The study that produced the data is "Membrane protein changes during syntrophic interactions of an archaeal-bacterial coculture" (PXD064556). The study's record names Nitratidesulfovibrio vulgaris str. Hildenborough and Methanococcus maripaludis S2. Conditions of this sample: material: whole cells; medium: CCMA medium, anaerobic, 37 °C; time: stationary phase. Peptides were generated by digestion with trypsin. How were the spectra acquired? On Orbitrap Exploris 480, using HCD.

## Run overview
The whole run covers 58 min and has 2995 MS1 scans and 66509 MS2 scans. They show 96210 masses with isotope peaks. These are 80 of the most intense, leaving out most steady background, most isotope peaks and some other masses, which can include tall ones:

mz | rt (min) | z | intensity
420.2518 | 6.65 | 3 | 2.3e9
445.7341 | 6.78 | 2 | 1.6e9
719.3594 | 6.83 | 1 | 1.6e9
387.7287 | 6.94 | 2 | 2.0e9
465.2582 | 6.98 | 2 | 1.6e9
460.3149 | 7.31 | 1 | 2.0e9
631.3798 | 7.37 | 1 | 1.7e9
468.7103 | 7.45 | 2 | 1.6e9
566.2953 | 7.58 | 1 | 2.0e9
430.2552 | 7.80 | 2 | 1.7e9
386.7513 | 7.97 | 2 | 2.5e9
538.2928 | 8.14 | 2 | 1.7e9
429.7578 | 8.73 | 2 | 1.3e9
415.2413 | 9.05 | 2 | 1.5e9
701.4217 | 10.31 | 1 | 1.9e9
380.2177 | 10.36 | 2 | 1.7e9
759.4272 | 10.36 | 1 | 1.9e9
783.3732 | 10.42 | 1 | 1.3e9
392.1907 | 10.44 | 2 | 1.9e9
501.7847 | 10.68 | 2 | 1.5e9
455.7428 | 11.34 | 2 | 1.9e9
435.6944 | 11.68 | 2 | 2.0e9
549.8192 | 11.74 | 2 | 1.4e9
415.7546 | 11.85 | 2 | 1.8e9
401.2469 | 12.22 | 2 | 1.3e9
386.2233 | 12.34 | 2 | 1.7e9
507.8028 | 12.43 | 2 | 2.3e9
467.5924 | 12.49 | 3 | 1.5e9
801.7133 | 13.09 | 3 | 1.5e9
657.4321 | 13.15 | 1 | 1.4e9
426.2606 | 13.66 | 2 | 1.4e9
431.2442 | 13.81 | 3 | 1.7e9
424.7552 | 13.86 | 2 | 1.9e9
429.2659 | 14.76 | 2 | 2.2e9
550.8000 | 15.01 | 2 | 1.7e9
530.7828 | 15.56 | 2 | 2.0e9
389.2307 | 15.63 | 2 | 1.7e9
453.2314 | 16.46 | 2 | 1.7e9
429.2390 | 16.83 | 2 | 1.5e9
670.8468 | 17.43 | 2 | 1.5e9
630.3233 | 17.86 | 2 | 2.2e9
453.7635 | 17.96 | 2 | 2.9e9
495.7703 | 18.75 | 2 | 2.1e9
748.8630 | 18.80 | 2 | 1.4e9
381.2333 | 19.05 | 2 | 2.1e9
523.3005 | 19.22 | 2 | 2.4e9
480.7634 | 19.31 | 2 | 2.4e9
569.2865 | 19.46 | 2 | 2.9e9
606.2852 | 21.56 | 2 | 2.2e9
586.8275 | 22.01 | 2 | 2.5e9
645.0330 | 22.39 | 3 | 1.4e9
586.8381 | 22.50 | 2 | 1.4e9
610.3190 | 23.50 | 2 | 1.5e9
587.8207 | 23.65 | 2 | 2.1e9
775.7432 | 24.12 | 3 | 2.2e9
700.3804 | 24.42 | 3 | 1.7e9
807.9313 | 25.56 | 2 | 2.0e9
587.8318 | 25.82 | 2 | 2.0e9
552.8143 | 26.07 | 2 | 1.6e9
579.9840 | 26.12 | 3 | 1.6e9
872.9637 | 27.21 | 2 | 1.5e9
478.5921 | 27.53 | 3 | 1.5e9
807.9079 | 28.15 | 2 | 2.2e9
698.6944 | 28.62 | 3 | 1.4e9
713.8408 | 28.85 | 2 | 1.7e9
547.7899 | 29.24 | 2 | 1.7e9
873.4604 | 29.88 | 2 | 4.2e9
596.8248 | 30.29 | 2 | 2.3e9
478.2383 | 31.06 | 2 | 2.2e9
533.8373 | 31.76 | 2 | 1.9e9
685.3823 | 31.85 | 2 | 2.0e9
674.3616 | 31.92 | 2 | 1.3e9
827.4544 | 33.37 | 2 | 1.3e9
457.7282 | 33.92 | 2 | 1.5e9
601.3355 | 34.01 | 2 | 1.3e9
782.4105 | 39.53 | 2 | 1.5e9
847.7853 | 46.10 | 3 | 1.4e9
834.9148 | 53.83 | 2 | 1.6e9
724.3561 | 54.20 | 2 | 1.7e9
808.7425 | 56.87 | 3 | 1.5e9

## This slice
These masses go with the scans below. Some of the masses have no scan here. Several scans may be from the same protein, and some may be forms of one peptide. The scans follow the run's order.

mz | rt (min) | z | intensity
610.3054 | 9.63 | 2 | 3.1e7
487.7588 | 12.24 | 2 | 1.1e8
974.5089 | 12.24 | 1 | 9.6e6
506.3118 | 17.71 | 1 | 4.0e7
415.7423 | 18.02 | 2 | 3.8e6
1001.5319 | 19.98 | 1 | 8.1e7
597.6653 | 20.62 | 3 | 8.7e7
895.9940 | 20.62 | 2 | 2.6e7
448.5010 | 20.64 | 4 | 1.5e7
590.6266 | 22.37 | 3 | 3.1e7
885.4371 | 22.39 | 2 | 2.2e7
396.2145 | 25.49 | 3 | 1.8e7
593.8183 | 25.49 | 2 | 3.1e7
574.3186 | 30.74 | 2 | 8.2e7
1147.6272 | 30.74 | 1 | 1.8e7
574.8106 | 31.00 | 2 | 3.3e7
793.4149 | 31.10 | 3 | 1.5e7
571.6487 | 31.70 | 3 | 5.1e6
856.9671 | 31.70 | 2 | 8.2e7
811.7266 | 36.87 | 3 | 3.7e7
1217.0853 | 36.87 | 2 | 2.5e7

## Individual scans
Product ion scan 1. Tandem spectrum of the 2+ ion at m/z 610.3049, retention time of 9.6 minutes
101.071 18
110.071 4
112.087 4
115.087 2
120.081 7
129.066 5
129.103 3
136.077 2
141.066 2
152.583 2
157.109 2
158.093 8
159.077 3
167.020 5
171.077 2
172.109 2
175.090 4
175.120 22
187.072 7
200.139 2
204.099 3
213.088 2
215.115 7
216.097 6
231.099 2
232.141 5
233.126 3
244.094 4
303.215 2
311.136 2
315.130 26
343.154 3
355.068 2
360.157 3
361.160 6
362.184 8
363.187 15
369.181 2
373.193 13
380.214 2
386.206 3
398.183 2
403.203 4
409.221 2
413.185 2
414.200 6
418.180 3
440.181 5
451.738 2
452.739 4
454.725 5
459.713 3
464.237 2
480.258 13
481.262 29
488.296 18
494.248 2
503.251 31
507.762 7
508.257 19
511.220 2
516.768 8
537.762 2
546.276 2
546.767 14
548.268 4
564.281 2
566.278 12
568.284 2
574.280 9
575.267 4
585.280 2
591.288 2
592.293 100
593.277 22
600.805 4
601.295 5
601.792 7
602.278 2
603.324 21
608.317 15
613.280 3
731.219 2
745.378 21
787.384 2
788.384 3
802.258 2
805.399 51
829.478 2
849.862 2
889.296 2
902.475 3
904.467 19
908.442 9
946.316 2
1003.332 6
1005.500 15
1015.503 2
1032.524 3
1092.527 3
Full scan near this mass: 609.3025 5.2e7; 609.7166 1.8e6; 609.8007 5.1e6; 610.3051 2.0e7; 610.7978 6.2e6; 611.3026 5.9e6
Explained peaks: no ion series assigned
Candidate: not identified

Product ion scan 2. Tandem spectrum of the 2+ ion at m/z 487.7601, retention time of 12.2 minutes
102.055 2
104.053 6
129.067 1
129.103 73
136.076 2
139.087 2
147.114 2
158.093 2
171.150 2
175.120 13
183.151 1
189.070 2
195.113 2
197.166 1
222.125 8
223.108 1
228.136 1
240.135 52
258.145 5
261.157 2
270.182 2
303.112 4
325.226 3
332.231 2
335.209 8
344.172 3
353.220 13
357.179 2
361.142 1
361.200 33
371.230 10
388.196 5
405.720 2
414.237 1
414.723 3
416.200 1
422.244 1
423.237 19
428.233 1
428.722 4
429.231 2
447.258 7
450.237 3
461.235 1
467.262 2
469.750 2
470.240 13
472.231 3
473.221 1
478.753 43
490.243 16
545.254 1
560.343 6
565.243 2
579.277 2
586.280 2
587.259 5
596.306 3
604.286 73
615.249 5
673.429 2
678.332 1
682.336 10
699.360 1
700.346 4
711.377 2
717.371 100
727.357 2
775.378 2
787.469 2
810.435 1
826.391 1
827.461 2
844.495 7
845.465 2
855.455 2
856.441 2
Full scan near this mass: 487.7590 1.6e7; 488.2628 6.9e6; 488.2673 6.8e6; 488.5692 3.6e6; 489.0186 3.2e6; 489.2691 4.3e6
Explained peaks:
m/z 175.120: y1 +R
m/z 361.200: y2 +W
m/z 490.243: y3 +E
m/z 604.286: y4 +N
m/z 717.371: y5 +I
m/z 845.465: y6 +K
m/z 423.237: y6++
m/z 258.145: b2 +EK
m/z 371.230: b3 +I
m/z 158.093: y1-NH3
m/z 344.172: y2-NH3
m/z 472.231: y3-H2O
m/z 473.221: y3-NH3
m/z 586.280: y4-H2O
m/z 587.259: y4-NH3
m/z 699.360: y5-H2O
m/z 700.346: y5-NH3
m/z 827.461: y6-H2O
m/z 414.723: y6-NH3++
m/z 240.135: b2-H2O
m/z 353.220: b3-H2O
m/z 467.262: b4-H2O
m/z 596.306: b5-H2O
m/z 102.055: a1
m/z 478.753: precursor-H2O++
m/z 228.136: IN internal
m/z 357.179: INE internal
Candidate: EKINEWR [high]

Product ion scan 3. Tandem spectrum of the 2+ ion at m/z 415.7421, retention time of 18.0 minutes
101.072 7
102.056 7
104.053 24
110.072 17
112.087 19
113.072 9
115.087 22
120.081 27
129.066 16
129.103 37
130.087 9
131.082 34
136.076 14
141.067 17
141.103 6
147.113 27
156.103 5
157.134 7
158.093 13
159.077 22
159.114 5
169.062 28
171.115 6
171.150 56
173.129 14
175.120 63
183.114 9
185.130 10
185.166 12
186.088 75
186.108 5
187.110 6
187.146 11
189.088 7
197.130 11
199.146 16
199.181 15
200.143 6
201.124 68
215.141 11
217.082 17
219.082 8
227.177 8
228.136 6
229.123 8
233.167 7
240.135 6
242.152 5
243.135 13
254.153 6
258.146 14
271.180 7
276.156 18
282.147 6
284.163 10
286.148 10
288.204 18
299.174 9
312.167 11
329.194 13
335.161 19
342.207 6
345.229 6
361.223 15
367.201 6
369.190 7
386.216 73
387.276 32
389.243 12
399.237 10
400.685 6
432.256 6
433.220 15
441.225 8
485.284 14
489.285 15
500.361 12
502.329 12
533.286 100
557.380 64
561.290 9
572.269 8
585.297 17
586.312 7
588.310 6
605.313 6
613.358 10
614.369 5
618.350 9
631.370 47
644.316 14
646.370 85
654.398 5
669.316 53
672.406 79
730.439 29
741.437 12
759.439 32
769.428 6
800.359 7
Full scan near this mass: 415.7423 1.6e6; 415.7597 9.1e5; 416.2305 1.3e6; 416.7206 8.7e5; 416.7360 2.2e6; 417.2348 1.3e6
Explained peaks:
m/z 175.120: y1 +R
m/z 288.204: y2 +L
m/z 387.276: y3 +V
m/z 500.361: y4 +L
m/z 557.380: y5 +G
m/z 672.406: y6 +D
m/z 759.439: y7 +S
m/z 159.077: b2 +AS
m/z 158.093: y1-NH3
m/z 271.180: y2-NH3
m/z 654.398: y6-H2O
m/z 141.067: b2-H2O
m/z 131.082: a2
m/z 112.087: immonium R-NH3
Candidate: ASDGLVLR [high]

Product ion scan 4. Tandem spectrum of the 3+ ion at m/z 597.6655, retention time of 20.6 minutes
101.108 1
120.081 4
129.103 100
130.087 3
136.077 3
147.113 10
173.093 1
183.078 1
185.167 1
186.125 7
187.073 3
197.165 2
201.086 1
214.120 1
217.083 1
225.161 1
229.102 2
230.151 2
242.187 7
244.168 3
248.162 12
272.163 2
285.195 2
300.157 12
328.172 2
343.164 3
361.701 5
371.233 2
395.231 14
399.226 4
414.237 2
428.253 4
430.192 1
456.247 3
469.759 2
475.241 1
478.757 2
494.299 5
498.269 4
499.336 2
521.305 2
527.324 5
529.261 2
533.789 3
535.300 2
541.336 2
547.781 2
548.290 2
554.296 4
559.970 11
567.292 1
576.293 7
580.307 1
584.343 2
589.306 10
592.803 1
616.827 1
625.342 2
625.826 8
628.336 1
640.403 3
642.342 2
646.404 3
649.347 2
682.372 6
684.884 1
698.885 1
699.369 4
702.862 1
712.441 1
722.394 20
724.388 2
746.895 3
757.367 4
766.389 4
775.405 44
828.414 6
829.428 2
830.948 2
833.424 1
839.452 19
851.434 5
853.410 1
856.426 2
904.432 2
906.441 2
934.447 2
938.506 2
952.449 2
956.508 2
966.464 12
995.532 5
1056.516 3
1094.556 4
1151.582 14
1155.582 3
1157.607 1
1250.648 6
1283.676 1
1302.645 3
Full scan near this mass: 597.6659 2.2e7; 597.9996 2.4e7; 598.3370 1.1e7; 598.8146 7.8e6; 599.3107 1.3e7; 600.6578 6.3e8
Explained peaks:
m/z 147.113: y1 +K
m/z 248.162: y2 +T
m/z 395.231: y3 +F
m/z 494.299: y4 +V
m/z 625.342: y5 +M
m/z 722.394: y6 +P
m/z 361.701: y6++
m/z 851.434: y7 +E
m/z 966.464: y8 +D
m/z 1094.556: y9 +K
m/z 547.781: y9++
m/z 1151.582: y10 +G
m/z 576.293: y10++
m/z 1250.648: y11 +V
m/z 625.826: y11++
m/z 682.372: y12++ +I
m/z 746.895: y13++ +E
m/z 775.405: y14++ +G
m/z 839.452: y15++ +K
m/z 559.970: y15+++
m/z 242.187: b2 +IK
m/z 428.253: b4 +GE
m/z 541.336: b5 +I
m/z 640.403: b6 +V
m/z 535.300: b10++
m/z 649.347: b12++ +PM
m/z 698.885: b13++ +V
m/z 129.103: y1-H2O
m/z 130.087: y1-NH3
m/z 230.151: y2-H2O
m/z 833.424: y7-H2O
m/z 567.292: y10-H2O++
m/z 616.827: y11-H2O++
m/z 225.161: b2-NH3
m/z 186.125: KG internal
m/z 187.073: GE internal
m/z 229.102: PM internal
m/z 285.195: VGK internal
m/z 300.157: GEI internal
m/z 328.172: PMV internal
m/z 399.226: GEIV internal
m/z 430.192: GKDE internal
m/z 475.241: PMVF internal
m/z 101.108: immonium K
m/z 120.081: immonium F
Candidate: IKGEIVGKDEPMVFTK [high]

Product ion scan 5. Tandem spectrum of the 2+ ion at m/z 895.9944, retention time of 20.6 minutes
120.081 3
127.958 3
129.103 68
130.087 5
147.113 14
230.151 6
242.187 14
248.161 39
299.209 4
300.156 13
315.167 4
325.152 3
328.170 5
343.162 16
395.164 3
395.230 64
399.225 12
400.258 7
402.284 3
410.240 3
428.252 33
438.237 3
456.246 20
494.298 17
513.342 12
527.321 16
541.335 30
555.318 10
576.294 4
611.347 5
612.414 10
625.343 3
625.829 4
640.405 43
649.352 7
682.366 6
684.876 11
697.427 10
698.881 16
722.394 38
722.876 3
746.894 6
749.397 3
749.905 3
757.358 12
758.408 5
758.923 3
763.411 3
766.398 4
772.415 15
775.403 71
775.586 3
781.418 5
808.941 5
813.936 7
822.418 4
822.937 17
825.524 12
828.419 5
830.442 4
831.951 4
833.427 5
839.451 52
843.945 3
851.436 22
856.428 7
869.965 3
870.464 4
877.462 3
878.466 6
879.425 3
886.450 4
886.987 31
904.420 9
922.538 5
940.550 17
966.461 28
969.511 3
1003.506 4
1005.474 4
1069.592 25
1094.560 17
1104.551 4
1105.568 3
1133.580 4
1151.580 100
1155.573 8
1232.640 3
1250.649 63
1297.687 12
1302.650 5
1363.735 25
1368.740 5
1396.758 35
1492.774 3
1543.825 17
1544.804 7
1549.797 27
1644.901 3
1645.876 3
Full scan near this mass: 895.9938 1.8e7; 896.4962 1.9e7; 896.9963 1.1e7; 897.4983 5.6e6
The same neutral mass as scan 4, at another charge and at about the same time. The peaks in common include that scan's y10, y10++, y11, y11++, y12++, y13++, y14++ and y15++.
Explained peaks:
m/z 147.113: y1 +K
m/z 248.161: y2 +T
m/z 395.230: y3 +F
m/z 494.298: y4 +V
m/z 625.343: y5 +M
m/z 722.394: y6 +P
m/z 851.436: y7 +E
m/z 966.461: y8 +D
m/z 1094.560: y9 +K
m/z 1151.580: y10 +G
m/z 576.294: y10++
m/z 1250.649: y11 +V
m/z 625.829: y11++
m/z 1363.735: y12 +I
m/z 682.366: y12++
m/z 1492.774: y13 +E
m/z 746.894: y13++
m/z 1549.797: y14 +G
m/z 775.403: y14++
m/z 839.451: y15++ +K
m/z 242.187: b2 +IK
m/z 299.209: b3 +G
m/z 428.252: b4 +E
m/z 541.335: b5 +I
m/z 640.405: b6 +V
m/z 697.427: b7 +G
m/z 825.524: b8 +K
m/z 940.550: b9 +D
m/z 1069.592: b10 +E
m/z 1297.687: b12 +PM
m/z 649.352: b12++
m/z 1396.758: b13 +V
m/z 698.881: b13++
m/z 1543.825: b14 +F
m/z 772.415: b14++
m/z 822.937: b15++ +T
m/z 129.103: y1-H2O
m/z 130.087: y1-NH3
m/z 230.151: y2-H2O
m/z 833.427: y7-H2O
m/z 1133.580: y10-H2O
m/z 1232.640: y11-H2O
m/z 766.398: y14-H2O++
m/z 830.442: y15-H2O++
m/z 410.240: b4-H2O
m/z 922.538: b9-H2O
m/z 763.411: b14-H2O++
m/z 813.936: b15-H2O++
m/z 400.258: a4
m/z 513.342: a5
m/z 612.414: a6
m/z 886.987: precursor-H2O++
m/z 300.156: GEI internal
m/z 315.167: KGE internal
m/z 328.170: PMV internal
m/z 399.225: GEIV internal
m/z 120.081: immonium F
Candidate: IKGEIVGKDEPMVFTK [high]

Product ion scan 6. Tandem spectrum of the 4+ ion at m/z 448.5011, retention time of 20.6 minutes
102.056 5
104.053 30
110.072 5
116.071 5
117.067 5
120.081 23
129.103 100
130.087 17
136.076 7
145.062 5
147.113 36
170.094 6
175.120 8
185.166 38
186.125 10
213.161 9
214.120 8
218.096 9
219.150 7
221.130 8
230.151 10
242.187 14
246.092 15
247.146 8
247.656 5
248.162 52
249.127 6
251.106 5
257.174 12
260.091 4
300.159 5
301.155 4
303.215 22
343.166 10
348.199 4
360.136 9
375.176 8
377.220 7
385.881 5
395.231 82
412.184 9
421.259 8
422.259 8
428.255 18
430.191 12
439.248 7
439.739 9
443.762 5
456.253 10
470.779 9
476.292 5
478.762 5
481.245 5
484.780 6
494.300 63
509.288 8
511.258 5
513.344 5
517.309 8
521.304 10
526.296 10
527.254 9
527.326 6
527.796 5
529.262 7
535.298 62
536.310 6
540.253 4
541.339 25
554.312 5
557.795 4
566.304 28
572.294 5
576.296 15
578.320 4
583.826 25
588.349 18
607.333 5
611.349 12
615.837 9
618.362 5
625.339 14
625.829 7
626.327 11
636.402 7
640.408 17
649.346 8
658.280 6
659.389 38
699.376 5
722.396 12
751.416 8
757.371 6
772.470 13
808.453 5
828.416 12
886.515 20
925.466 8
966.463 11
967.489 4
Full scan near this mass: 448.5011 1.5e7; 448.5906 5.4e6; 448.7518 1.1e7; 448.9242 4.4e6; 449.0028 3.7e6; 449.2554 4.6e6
Same neutral mass as scan 4, in a different charge state and at about the same time. Recurring here: scan 4's y2, y3, y4, y5, y6, y8, y10++ and y11++.
Explained peaks:
m/z 147.113: y1 +K
m/z 248.162: y2 +T
m/z 395.231: y3 +F
m/z 494.300: y4 +V
m/z 247.656: y4++
m/z 625.339: y5 +M
m/z 722.396: y6 +P
m/z 966.463: y8 +DE
m/z 576.296: y10++ +GK
m/z 625.829: y11++ +V
m/z 242.187: b2 +IK
m/z 428.255: b4 +GE
m/z 541.339: b5 +I
m/z 640.408: b6 +V
m/z 470.779: b9++ +GKD
m/z 535.298: b10++ +E
m/z 583.826: b11++ +P
m/z 649.346: b12++ +M
m/z 129.103: y1-H2O
m/z 130.087: y1-NH3
m/z 230.151: y2-H2O
m/z 116.071: y2-NH3++
m/z 377.220: y3-H2O
m/z 476.292: y4-H2O
m/z 607.333: y5-H2O
m/z 526.296: b10-H2O++
m/z 513.344: a5
m/z 185.166: IV-CO internal
m/z 186.125: KG internal
m/z 213.161: IV internal
m/z 219.150: VF-CO internal
m/z 221.130: FT-CO internal
m/z 247.146: VF internal
m/z 249.127: FT internal
m/z 300.159: GEI internal
m/z 301.155: GKD internal
m/z 102.056: immonium E
m/z 104.053: immonium M
m/z 120.081: immonium F
Candidate: IKGEIVGKDEPMVFTK [high]

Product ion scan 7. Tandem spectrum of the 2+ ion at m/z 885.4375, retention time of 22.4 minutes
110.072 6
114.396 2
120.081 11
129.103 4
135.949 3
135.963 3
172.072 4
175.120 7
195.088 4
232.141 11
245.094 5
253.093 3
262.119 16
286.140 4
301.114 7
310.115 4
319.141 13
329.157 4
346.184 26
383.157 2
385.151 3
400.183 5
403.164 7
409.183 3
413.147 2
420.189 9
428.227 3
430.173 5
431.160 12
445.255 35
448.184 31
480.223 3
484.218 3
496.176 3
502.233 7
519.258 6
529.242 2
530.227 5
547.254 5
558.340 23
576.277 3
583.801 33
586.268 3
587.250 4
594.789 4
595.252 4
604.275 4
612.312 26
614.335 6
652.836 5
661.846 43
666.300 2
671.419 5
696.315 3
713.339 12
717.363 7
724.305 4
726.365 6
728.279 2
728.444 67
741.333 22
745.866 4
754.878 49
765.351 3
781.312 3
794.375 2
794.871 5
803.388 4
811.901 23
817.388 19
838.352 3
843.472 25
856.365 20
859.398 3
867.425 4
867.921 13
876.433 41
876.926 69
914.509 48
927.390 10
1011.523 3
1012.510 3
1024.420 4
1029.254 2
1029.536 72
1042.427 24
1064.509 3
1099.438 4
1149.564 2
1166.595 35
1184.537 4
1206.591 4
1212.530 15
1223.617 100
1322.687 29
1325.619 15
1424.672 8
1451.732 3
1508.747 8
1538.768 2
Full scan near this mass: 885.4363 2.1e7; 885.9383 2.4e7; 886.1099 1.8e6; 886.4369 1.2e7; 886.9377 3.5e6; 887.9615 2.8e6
Explained peaks:
m/z 175.120: y1 +R
m/z 232.141: y2 +G
m/z 346.184: y3 +N
m/z 445.255: y4 +V
m/z 558.340: y5 +I
m/z 671.419: y6 +L
m/z 728.444: y7 +G
m/z 843.472: y8 +D
m/z 914.509: y9 +A
m/z 1029.536: y10 +D
m/z 1166.595: y11 +H
m/z 583.801: y11++
m/z 1223.617: y12 +G
m/z 612.312: y12++
m/z 1322.687: y13 +V
m/z 661.846: y13++
m/z 1451.732: y14 +E
m/z 726.365: y14++
m/z 1508.747: y15 +G
m/z 754.878: y15++
m/z 811.901: y16++ +N
m/z 262.119: b2 +FN
m/z 319.141: b3 +G
m/z 448.184: b4 +E
m/z 547.254: b5 +V
m/z 604.275: b6 +G
m/z 741.333: b7 +H
m/z 856.365: b8 +D
m/z 927.390: b9 +A
m/z 1042.427: b10 +D
m/z 1099.438: b11 +G
m/z 1212.530: b12 +L
m/z 1325.619: b13 +I
m/z 1424.672: b14 +V
m/z 329.157: y3-NH3
m/z 428.227: y4-NH3
m/z 1011.523: y10-H2O
m/z 1012.510: y10-NH3
m/z 1149.564: y11-NH3
m/z 1206.591: y12-NH3
m/z 652.836: y13-H2O++
m/z 717.363: y14-H2O++
m/z 745.866: y15-H2O++
m/z 803.388: y16-NH3++
m/z 245.094: b2-NH3
m/z 430.173: b4-H2O
m/z 431.160: b4-NH3
m/z 529.242: b5-H2O
m/z 530.227: b5-NH3
m/z 586.268: b6-H2O
m/z 587.250: b6-NH3
m/z 724.305: b7-NH3
m/z 838.352: b8-H2O
m/z 1024.420: b10-H2O
m/z 420.189: a4
m/z 519.258: a5
m/z 576.277: a6
m/z 713.339: a7
m/z 1184.537: a12
m/z 876.433: precursor-H2O++
m/z 876.926: precursor-NH3++
m/z 172.072: NG internal
m/z 195.088: GH internal
m/z 253.093: HD internal
m/z 286.140: GEV internal
m/z 301.114: NGE internal
m/z 310.115: GHD internal
m/z 400.183: NGEV internal
m/z 409.183: VGHD internal
m/z 110.072: immonium H
m/z 120.081: immonium F
Candidate: FNGEVGHDADGLIVNGR [high]

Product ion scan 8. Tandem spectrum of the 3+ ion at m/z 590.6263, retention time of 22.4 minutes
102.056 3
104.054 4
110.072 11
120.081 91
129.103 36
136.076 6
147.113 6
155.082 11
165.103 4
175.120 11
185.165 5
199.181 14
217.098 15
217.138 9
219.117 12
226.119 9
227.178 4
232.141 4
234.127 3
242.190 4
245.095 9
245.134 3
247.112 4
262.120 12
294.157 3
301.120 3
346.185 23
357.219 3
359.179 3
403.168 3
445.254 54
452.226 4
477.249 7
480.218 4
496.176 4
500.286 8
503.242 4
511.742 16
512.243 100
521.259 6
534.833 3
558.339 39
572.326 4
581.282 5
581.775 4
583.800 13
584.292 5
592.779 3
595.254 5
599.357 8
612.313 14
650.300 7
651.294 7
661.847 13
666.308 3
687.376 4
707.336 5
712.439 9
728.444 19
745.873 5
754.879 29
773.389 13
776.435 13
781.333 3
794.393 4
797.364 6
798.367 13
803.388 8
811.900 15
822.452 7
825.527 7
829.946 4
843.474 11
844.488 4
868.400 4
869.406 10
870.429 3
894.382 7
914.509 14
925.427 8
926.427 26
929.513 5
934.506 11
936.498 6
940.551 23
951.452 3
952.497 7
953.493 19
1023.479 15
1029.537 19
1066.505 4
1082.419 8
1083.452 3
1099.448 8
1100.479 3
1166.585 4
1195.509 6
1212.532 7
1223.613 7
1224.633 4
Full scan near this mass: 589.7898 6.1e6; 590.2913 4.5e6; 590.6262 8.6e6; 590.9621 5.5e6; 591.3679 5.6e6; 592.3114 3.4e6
The same neutral mass as scan 7, in a different charge state and at about the same time. The peaks in common include scan 7's y9, y10, y11++, y12, y12++, y13++, y15++ and y16++.
Explained peaks:
m/z 175.120: y1 +R
m/z 232.141: y2 +G
m/z 346.185: y3 +N
m/z 445.254: y4 +V
m/z 558.339: y5 +I
m/z 728.444: y7 +GL
m/z 843.474: y8 +D
m/z 914.509: y9 +A
m/z 1029.537: y10 +D
m/z 583.800: y11++ +H
m/z 1223.613: y12 +G
m/z 612.313: y12++
m/z 661.847: y13++ +V
m/z 754.879: y15++ +GE
m/z 811.900: y16++ +N
m/z 262.120: b2 +FN
m/z 1099.448: b11
m/z 1212.532: b12 +L
m/z 745.873: y15-H2O++
m/z 803.388: y16-NH3++
m/z 245.095: b2-NH3
m/z 1082.419: b11-NH3
m/z 1195.509: b12-NH3
m/z 234.127: a2
m/z 199.181: LI-CO internal
m/z 227.178: LI internal
m/z 294.157: VGH internal
m/z 102.056: immonium E
m/z 110.072: immonium H
m/z 120.081: immonium F
Candidate: FNGEVGHDADGLIVNGR [high]
Looks chimeric with: LKDLIVPVER [z=2] - y4 500.286, y5 599.357, y6 712.439, y7 825.527, y8 940.551

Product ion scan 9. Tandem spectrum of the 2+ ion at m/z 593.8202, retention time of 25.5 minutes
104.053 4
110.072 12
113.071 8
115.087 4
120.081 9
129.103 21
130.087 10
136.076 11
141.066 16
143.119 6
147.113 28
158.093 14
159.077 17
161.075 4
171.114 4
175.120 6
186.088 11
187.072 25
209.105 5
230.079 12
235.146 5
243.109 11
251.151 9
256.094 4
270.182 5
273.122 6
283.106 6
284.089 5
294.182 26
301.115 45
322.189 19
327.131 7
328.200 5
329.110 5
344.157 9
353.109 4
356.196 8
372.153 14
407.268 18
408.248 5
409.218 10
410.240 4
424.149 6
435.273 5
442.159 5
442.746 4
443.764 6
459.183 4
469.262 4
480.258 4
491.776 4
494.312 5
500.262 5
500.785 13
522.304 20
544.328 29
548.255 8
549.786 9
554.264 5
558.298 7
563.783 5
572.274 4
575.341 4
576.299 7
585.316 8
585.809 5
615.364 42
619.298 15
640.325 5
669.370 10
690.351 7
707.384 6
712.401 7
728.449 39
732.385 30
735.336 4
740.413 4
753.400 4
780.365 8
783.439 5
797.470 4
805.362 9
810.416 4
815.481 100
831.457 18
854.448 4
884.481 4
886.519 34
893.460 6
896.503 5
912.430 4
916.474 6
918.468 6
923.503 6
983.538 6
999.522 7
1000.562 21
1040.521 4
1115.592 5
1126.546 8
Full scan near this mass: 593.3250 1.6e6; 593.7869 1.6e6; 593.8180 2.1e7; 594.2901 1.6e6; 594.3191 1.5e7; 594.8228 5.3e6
Explained peaks:
m/z 147.113: y1 +K
m/z 294.182: y2 +F
m/z 407.268: y3 +L
m/z 544.328: y4 +H
m/z 615.364: y5 +A
m/z 728.449: y6 +L
m/z 815.481: y7 +S
m/z 408.248: y7++
m/z 886.519: y8 +A
m/z 443.764: y8++
m/z 1000.562: y9 +N
m/z 500.785: y9++
m/z 1115.592: y10 +D
m/z 558.298: y10++
m/z 187.072: b2 +AD
m/z 301.115: b3 +N
m/z 372.153: b4 +A
m/z 459.183: b5 +S
m/z 572.274: b6 +L
m/z 780.365: b8 +AH
m/z 893.460: b9 +L
m/z 1040.521: b10 +F
m/z 129.103: y1-H2O
m/z 130.087: y1-NH3
m/z 797.470: y7-H2O
m/z 983.538: y9-NH3
m/z 491.776: y9-H2O++
m/z 549.786: y10-NH3++
m/z 283.106: b3-H2O
m/z 284.089: b3-NH3
m/z 442.159: b5-NH3
m/z 554.264: b6-H2O
m/z 159.077: a2
m/z 273.122: a3
m/z 344.157: a4
m/z 158.093: NA-CO internal
m/z 186.088: NA internal
m/z 209.105: AH internal
m/z 230.079: DN internal
m/z 251.151: HL internal
m/z 322.189: LAH internal
m/z 409.218: SLAH internal
m/z 435.273: LAHL internal
m/z 110.072: immonium H
m/z 120.081: immonium F
Candidate: ADNASLAHLFK [high]

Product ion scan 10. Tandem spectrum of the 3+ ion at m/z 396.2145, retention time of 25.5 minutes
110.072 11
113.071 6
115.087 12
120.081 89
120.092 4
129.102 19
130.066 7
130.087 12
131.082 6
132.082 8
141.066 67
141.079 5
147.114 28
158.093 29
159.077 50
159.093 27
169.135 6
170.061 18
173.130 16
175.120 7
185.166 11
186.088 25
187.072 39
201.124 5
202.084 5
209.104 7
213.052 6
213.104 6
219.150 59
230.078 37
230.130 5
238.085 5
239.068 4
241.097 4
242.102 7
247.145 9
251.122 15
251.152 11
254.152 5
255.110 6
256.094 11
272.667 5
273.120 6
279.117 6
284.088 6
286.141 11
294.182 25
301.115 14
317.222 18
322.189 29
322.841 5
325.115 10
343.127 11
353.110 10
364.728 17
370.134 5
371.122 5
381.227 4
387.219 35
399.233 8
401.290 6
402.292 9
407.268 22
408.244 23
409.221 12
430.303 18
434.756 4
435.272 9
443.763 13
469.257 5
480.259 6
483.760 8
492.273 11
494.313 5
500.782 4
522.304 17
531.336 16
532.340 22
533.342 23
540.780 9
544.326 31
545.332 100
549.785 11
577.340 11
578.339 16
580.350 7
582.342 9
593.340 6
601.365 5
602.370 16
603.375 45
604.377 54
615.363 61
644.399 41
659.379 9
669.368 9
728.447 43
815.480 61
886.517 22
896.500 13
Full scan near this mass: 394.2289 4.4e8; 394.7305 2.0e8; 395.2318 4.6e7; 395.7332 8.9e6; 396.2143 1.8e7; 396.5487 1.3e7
The same neutral mass as scan 9, at another charge and at about the same time. Recurring here: that scan's y4, y5, y6, y7, y7++, y8, y8++ and y9++.
Explained peaks:
m/z 147.114: y1 +K
m/z 294.182: y2 +F
m/z 407.268: y3 +L
m/z 544.326: y4 +H
m/z 272.667: y4++
m/z 615.363: y5 +A
m/z 728.447: y6 +L
m/z 364.728: y6++
m/z 815.480: y7 +S
m/z 408.244: y7++
m/z 886.517: y8 +A
m/z 443.763: y8++
m/z 500.782: y9++ +N
m/z 187.072: b2 +AD
m/z 301.115: b3 +N
m/z 129.102: y1-H2O
m/z 130.087: y1-NH3
m/z 434.756: y8-H2O++
m/z 492.273: y9-NH3++
m/z 549.785: y10-NH3++
m/z 284.088: b3-NH3
m/z 159.077: a2
m/z 273.120: a3
m/z 322.189: LAH internal
m/z 409.221: SLAH internal
m/z 435.272: LAHL internal
m/z 469.257: AHLF internal
m/z 110.072: immonium H
m/z 120.081: immonium F
Candidate: ADNASLAHLFK [high]
Looks chimeric with: FVDIGLK [z=2] - b2 247.145, y3 317.222, y4 430.303, y5 545.332, y6 644.399

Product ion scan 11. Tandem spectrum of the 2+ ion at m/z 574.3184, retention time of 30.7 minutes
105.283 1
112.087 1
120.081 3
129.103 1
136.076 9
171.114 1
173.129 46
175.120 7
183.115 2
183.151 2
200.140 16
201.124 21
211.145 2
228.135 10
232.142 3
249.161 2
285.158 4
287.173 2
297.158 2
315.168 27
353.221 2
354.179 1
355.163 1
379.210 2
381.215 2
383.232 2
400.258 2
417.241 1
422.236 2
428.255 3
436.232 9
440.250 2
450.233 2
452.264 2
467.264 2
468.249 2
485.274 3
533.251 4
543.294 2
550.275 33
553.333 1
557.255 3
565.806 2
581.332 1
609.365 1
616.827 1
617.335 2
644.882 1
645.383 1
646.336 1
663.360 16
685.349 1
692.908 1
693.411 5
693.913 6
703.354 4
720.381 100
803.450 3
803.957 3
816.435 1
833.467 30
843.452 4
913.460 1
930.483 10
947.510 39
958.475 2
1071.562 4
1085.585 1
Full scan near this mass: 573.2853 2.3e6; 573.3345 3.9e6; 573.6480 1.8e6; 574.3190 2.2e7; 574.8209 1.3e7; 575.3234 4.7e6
Explained peaks:
m/z 175.120: y1 +R
m/z 232.142: y2 +G
m/z 379.210: y3 +F
m/z 436.232: y4 +G
m/z 550.275: y5 +N
m/z 663.360: y6 +I
m/z 720.381: y7 +G
m/z 833.467: y8 +L
m/z 417.241: y8++
m/z 947.510: y9 +N
m/z 201.124: b2 +SL
m/z 315.168: b3 +N
m/z 428.255: b4 +L
m/z 485.274: b5 +G
m/z 533.251: y5-NH3
m/z 646.336: y6-NH3
m/z 703.354: y7-NH3
m/z 816.435: y8-NH3
m/z 930.483: y9-NH3
m/z 183.115: b2-H2O
m/z 297.158: b3-H2O
m/z 467.264: b5-H2O
m/z 468.249: b5-NH3
m/z 581.332: b6-NH3
m/z 173.129: a2
m/z 287.173: a3
m/z 400.258: a4
m/z 565.806: precursor-NH3++
m/z 171.114: LG internal
m/z 200.140: LN-CO internal
m/z 228.135: LN internal
m/z 285.158: NLG internal
m/z 112.087: immonium R-NH3
m/z 120.081: immonium F
Candidate: SLNLGINGFGR [high]

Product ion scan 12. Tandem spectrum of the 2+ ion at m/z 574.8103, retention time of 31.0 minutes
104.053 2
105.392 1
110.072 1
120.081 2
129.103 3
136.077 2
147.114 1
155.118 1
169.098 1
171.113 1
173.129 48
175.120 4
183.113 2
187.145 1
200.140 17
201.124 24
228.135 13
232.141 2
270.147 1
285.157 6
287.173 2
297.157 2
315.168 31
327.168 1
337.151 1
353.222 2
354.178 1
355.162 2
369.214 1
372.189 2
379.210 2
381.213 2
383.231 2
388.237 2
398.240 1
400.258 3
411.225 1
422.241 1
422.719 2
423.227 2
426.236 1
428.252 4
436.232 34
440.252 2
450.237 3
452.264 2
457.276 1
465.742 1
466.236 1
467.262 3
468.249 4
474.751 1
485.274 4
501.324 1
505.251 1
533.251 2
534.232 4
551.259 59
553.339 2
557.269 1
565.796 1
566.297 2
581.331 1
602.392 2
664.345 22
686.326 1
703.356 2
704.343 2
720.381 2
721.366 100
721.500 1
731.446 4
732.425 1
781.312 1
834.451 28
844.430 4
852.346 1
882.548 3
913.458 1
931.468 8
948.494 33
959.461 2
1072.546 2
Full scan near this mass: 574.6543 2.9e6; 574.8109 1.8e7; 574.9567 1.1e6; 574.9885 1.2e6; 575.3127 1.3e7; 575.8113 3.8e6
Compared with scan 11, this peptide measures about 0.98 Da heavier. The peaks in common include that scan's b2, b3, b4, b5, y1, y2, y3 and y4. Shifted by that mass: that scan's y5 to 551.259, y6 to 664.345, y7 to 721.366, y8 to 834.451, y9 to 948.494.
Explained peaks:
m/z 175.120: y1 +R
m/z 232.141: y2 +G
m/z 379.210: y3 +F
m/z 436.232: y4 +G
m/z 551.259: y5 +N(deam)
m/z 664.345: y6 +I
m/z 721.366: y7 +G
m/z 834.451: y8 +L
m/z 948.494: y9 +N
m/z 474.751: y9++
m/z 201.124: b2 +SL
m/z 315.168: b3 +N
m/z 428.252: b4 +L
m/z 485.274: b5 +G
m/z 534.232: y5-NH3
m/z 704.343: y7-NH3
m/z 931.468: y9-NH3
m/z 466.236: y9-NH3++
m/z 183.113: b2-H2O
m/z 297.157: b3-H2O
m/z 411.225: b4-NH3
m/z 467.262: b5-H2O
m/z 468.249: b5-NH3
m/z 581.331: b6-NH3
m/z 173.129: a2
m/z 287.173: a3
m/z 400.258: a4
m/z 457.276: a5
m/z 566.297: precursor-NH3++
m/z 171.113: LG internal
m/z 200.140: LN-CO internal
m/z 228.135: LN internal
m/z 285.157: NLG internal
m/z 398.240: LNLG internal
m/z 120.081: immonium F
Candidate: SLNLGIN(deam)GFGR [high]

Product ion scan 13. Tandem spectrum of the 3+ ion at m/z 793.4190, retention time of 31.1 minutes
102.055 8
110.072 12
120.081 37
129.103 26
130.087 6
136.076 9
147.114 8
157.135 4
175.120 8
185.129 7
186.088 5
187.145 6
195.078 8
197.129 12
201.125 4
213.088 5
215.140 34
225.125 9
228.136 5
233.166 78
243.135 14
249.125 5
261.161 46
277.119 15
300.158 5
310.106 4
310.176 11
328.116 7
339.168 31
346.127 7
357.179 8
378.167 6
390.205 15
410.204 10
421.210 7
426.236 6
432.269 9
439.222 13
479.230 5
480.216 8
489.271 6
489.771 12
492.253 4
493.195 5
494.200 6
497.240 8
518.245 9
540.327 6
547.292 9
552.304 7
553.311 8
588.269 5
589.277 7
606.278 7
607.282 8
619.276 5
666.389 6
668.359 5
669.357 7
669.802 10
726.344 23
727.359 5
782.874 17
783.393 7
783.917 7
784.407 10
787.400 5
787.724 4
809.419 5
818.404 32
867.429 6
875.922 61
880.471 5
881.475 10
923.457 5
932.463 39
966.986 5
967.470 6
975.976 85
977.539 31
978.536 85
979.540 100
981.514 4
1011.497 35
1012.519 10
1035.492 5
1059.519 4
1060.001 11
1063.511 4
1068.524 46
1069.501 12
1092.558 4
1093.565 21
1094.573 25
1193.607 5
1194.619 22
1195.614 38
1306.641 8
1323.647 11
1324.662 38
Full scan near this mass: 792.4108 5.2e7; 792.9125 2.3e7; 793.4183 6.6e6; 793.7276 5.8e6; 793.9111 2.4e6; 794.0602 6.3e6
Explained peaks: no ion series assigned
Candidate: unknown
Several fragments fit a peptide of similar m/z: LFETDPSGALIEYK [z=2] - y1 147.114, b2 261.161, y2 310.176, b3 390.205, y3 439.222, y4 552.304, b5 606.278, y8 880.471, y10 1092.558, y11 1193.607

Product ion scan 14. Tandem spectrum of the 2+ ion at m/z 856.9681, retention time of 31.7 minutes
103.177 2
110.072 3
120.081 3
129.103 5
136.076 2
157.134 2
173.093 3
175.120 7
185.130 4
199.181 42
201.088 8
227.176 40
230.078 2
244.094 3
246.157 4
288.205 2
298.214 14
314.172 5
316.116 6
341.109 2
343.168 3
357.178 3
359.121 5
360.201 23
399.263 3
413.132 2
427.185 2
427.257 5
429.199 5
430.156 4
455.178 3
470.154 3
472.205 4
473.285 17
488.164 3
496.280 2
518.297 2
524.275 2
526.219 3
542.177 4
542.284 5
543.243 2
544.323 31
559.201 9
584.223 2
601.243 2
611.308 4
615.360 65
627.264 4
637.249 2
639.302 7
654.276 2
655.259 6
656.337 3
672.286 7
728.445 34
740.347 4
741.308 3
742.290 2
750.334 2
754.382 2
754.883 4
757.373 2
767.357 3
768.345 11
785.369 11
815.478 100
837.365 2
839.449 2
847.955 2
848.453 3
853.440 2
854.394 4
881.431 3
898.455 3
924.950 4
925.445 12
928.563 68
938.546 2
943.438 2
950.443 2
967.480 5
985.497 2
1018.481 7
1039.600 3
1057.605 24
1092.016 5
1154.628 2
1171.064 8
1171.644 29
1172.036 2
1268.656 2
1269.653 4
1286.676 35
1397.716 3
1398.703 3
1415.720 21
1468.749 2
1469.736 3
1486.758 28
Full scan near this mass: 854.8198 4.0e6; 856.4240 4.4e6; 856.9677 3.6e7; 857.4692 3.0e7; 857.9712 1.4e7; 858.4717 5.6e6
Explained peaks:
m/z 175.120: y1 +R
m/z 246.157: y2 +A
m/z 360.201: y3 +N
m/z 473.285: y4 +I
m/z 544.323: y5 +A
m/z 615.360: y6 +A
m/z 728.445: y7 +I
m/z 815.478: y8 +S
m/z 928.563: y9 +L
m/z 1057.605: y10 +E
m/z 1171.644: y11 +N
m/z 1286.676: y12 +D
m/z 1415.720: y13 +E
m/z 1486.758: y14 +A
m/z 227.176: b2 +LL
m/z 298.214: b3 +A
m/z 427.257: b4 +E
m/z 542.284: b5 +D
m/z 785.369: b7 +NE
m/z 898.455: b8 +L
m/z 985.497: b9 +S
m/z 1039.600: y10-H2O
m/z 1154.628: y11-NH3
m/z 1268.656: y12-H2O
m/z 1269.653: y12-NH3
m/z 1397.716: y13-H2O
m/z 1398.703: y13-NH3
m/z 1468.749: y14-H2O
m/z 1469.736: y14-NH3
m/z 524.275: b5-H2O
m/z 639.302: b6-NH3
m/z 767.357: b7-H2O
m/z 768.345: b7-NH3
m/z 881.431: b8-NH3
m/z 967.480: b9-H2O
m/z 199.181: a2
m/z 399.263: a4
m/z 757.373: a7
m/z 847.955: precursor-H2O++
m/z 848.453: precursor-NH3++
m/z 157.134: LA-CO internal
m/z 173.093: AE-CO internal
m/z 185.130: LA internal
m/z 201.088: AE internal
m/z 230.078: DN internal
m/z 244.094: NE internal
m/z 314.172: LAE internal
m/z 316.116: AED internal
m/z 341.109: EDN-H2O internal
m/z 357.178: NEL internal
m/z 359.121: EDN internal
m/z 429.199: LAED internal
m/z 430.156: AEDN internal
m/z 472.205: DNEL internal
m/z 488.164: EDNE internal
Candidate: LLAEDNELSIAAINAR [high]

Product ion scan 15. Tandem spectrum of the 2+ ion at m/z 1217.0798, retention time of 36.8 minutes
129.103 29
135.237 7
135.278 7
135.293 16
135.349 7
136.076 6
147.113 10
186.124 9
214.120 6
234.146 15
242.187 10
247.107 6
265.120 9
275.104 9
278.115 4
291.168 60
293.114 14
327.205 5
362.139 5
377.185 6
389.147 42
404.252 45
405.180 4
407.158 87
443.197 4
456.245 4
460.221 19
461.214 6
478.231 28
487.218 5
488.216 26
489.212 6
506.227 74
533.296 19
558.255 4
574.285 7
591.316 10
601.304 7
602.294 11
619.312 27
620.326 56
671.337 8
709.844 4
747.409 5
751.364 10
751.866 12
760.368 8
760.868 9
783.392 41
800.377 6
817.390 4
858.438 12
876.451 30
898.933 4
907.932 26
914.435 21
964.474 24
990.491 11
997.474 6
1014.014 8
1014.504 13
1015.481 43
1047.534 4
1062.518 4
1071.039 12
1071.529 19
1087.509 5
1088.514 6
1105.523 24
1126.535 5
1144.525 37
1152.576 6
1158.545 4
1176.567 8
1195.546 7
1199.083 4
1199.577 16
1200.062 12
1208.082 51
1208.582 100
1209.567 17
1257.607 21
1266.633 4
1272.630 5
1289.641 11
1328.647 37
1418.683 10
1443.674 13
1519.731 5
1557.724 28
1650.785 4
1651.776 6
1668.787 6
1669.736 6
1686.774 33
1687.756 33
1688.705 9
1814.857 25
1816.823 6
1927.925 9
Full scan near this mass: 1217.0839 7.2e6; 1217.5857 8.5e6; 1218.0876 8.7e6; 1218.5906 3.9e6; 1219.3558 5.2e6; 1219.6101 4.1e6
Explained peaks:
m/z 147.113: y1 +K
m/z 234.146: y2 +S
m/z 291.168: y3 +G
m/z 404.252: y4 +I
m/z 533.296: y5 +E
m/z 620.326: y6 +S
m/z 783.392: y7 +Y
m/z 914.435: y8 +M
m/z 1015.481: y9 +T
m/z 1144.525: y10 +E
m/z 1257.607: y11 +L
m/z 1328.647: y12 +A
m/z 1443.674: y13 +D
m/z 1557.724: y14 +N
m/z 1686.774: y15 +E
m/z 1814.857: y16 +K
m/z 907.932: y16++
m/z 1927.925: y17 +L
m/z 964.474: y17++
m/z 1014.014: y18++ +V
m/z 1071.039: y19++ +N
m/z 293.114: b2 +EY
m/z 407.158: b3 +N
m/z 506.227: b4 +V
m/z 619.312: b5 +L
m/z 747.409: b6 +K
m/z 876.451: b7 +E
m/z 990.491: b8 +N
m/z 1105.523: b9 +D
m/z 1176.567: b10 +A
m/z 1289.641: b11 +L
m/z 1418.683: b12 +E
m/z 709.844: b12++
m/z 1519.731: b13 +T
m/z 760.368: b13++
m/z 1650.785: b14 +M
m/z 129.103: y1-H2O
m/z 997.474: y9-H2O
m/z 1669.736: y15-NH3
m/z 898.933: y16-H2O++
m/z 1062.518: y19-NH3++
m/z 275.104: b2-H2O
m/z 389.147: b3-H2O
m/z 488.216: b4-H2O
m/z 601.304: b5-H2O
m/z 858.438: b7-H2O
m/z 1087.509: b9-H2O
m/z 1158.545: b10-H2O
m/z 1272.630: b11-NH3
m/z 751.364: b13-H2O++
m/z 751.866: b13-NH3++
m/z 265.120: a2
m/z 478.231: a4
m/z 591.316: a5
m/z 1208.082: precursor-H2O++
m/z 1208.582: precursor-NH3++
m/z 186.124: NV-CO internal
m/z 214.120: NV internal
m/z 242.187: LK internal
m/z 278.115: YN internal
m/z 327.205: NVL internal
m/z 362.139: ETM internal
m/z 377.185: YNV internal
m/z 487.218: KEND internal
m/z 136.076: immonium Y
m/z 760.868: b13++ isotope
m/z 1088.514: b9-H2O isotope
m/z 1651.776: b14 isotope
Candidate: EYNVLKENDALETMYSEIGSK [high]

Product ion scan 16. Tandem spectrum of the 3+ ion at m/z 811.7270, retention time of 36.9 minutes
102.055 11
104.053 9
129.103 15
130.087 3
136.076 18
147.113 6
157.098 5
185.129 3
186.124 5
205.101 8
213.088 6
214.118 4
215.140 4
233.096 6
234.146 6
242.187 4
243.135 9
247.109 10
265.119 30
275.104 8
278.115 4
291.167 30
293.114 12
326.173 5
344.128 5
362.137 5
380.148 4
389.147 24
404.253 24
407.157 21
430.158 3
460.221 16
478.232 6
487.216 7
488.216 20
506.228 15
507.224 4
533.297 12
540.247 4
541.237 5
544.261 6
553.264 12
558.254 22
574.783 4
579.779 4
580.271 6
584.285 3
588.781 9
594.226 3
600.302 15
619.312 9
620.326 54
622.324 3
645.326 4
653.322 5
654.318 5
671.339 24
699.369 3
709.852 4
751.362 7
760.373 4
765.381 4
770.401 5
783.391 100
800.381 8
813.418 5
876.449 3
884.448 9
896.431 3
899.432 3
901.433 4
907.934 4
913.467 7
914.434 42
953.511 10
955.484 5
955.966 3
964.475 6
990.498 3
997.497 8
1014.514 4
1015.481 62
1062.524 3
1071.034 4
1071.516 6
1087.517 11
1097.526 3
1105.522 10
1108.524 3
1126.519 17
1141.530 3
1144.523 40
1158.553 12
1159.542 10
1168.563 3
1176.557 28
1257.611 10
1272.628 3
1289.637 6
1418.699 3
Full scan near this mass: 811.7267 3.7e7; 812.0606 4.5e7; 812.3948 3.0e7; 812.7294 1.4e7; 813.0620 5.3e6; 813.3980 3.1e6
The same neutral mass as scan 15, at another charge and at about the same time. Recurring here: that scan's y7, y8, y9, y10, y11, y16++, y17++ and y19++.
Explained peaks:
m/z 147.113: y1 +K
m/z 234.146: y2 +S
m/z 291.167: y3 +G
m/z 404.253: y4 +I
m/z 533.297: y5 +E
m/z 620.326: y6 +S
m/z 783.391: y7 +Y
m/z 914.434: y8 +M
m/z 1015.481: y9 +T
m/z 1144.523: y10 +E
m/z 1257.611: y11 +L
m/z 907.934: y16++
m/z 964.475: y17++ +L
m/z 1071.034: y19++ +NV
m/z 293.114: b2 +EY
m/z 407.157: b3 +N
m/z 506.228: b4 +V
m/z 619.312: b5 +L
m/z 876.449: b7 +KE
m/z 990.498: b8 +N
m/z 1105.522: b9 +D
m/z 553.264: b9++
m/z 1176.557: b10 +A
m/z 588.781: b10++
m/z 1289.637: b11 +L
m/z 645.326: b11++
m/z 1418.699: b12 +E
m/z 709.852: b12++
m/z 760.373: b13++ +T
m/z 129.103: y1-H2O
m/z 130.087: y1-NH3
m/z 765.381: y7-H2O
m/z 896.431: y8-H2O
m/z 1126.519: y10-H2O
m/z 955.966: y17-NH3++
m/z 1062.524: y19-NH3++
m/z 275.104: b2-H2O
m/z 389.147: b3-H2O
m/z 488.216: b4-H2O
m/z 1087.517: b9-H2O
m/z 544.261: b9-H2O++
m/z 1158.553: b10-H2O
m/z 1159.542: b10-NH3
m/z 579.779: b10-H2O++
m/z 580.271: b10-NH3++
m/z 1272.628: b11-NH3
m/z 751.362: b13-H2O++
m/z 102.055: a1
m/z 265.119: a2
m/z 478.232: a4
m/z 185.129: AL internal
m/z 186.124: NV-CO internal
m/z 205.101: TM-CO internal
m/z 214.118: NV internal
m/z 215.140: LE-CO internal
m/z 233.096: TM internal
m/z 242.187: LK internal
m/z 243.135: LE internal
m/z 278.115: YN internal
m/z 344.128: ETM-H2O internal
m/z 362.137: ETM internal
m/z 380.148: YSE internal
m/z 430.158: ENDA internal
m/z 487.216: KEND internal
m/z 104.053: immonium M
m/z 136.076: immonium Y
Candidate: EYNVLKENDALETMYSEIGSK [high]

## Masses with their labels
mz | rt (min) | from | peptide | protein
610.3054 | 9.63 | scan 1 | unknown | -
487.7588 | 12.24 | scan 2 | EKINEWR | gap-2
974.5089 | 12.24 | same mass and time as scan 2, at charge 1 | EKINEWR | gap-2
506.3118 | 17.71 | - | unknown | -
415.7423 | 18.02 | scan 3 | ASDGLVLR | Lipoprotein, putative (Q72CE4)
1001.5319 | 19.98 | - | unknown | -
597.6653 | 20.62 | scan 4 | IKGEIVGKDEPMVFTK | rpl18a
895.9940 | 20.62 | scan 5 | IKGEIVGKDEPMVFTK | rpl18a
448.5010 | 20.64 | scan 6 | IKGEIVGKDEPMVFTK | rpl18a
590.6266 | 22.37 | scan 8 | FNGEVGHDADGLIVNGR | gap-2
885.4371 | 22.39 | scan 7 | FNGEVGHDADGLIVNGR | gap-2
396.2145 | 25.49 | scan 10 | ADNASLAHLFK | gap-2
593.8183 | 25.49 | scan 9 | ADNASLAHLFK | gap-2
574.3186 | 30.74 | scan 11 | SLNLGINGFGR | gap-2
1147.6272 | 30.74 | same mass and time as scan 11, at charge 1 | SLNLGINGFGR | gap-2
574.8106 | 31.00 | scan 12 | SLNLGIN(deam)GFGR | gap-2
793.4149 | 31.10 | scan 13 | unknown | -
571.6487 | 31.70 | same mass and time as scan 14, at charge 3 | LLAEDNELSIAAINAR | gap-2
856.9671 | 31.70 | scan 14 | LLAEDNELSIAAINAR | gap-2
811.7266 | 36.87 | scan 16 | EYNVLKENDALETMYSEIGSK | rpl18a
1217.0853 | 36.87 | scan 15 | EYNVLKENDALETMYSEIGSK | rpl18a

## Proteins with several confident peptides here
- Scans 2, 7, 8, 9, 10, 11, 12 and 14: 5 peptides of Glyceraldehyde-3-phosphate dehydrogenase (gap-2, Q72A53, Nitratidesulfovibrio vulgaris). These scans cover residues 2-12, 20-46, 54-70 and 77-83 of its 333 residues.
- Scans 4, 5, 6, 15 and 16: 2 peptides of Large ribosomal subunit protein eL20 (rpl18a, Q6M157, Methanococcus maripaludis). These scans cover residues 7-43 of its 76 residues.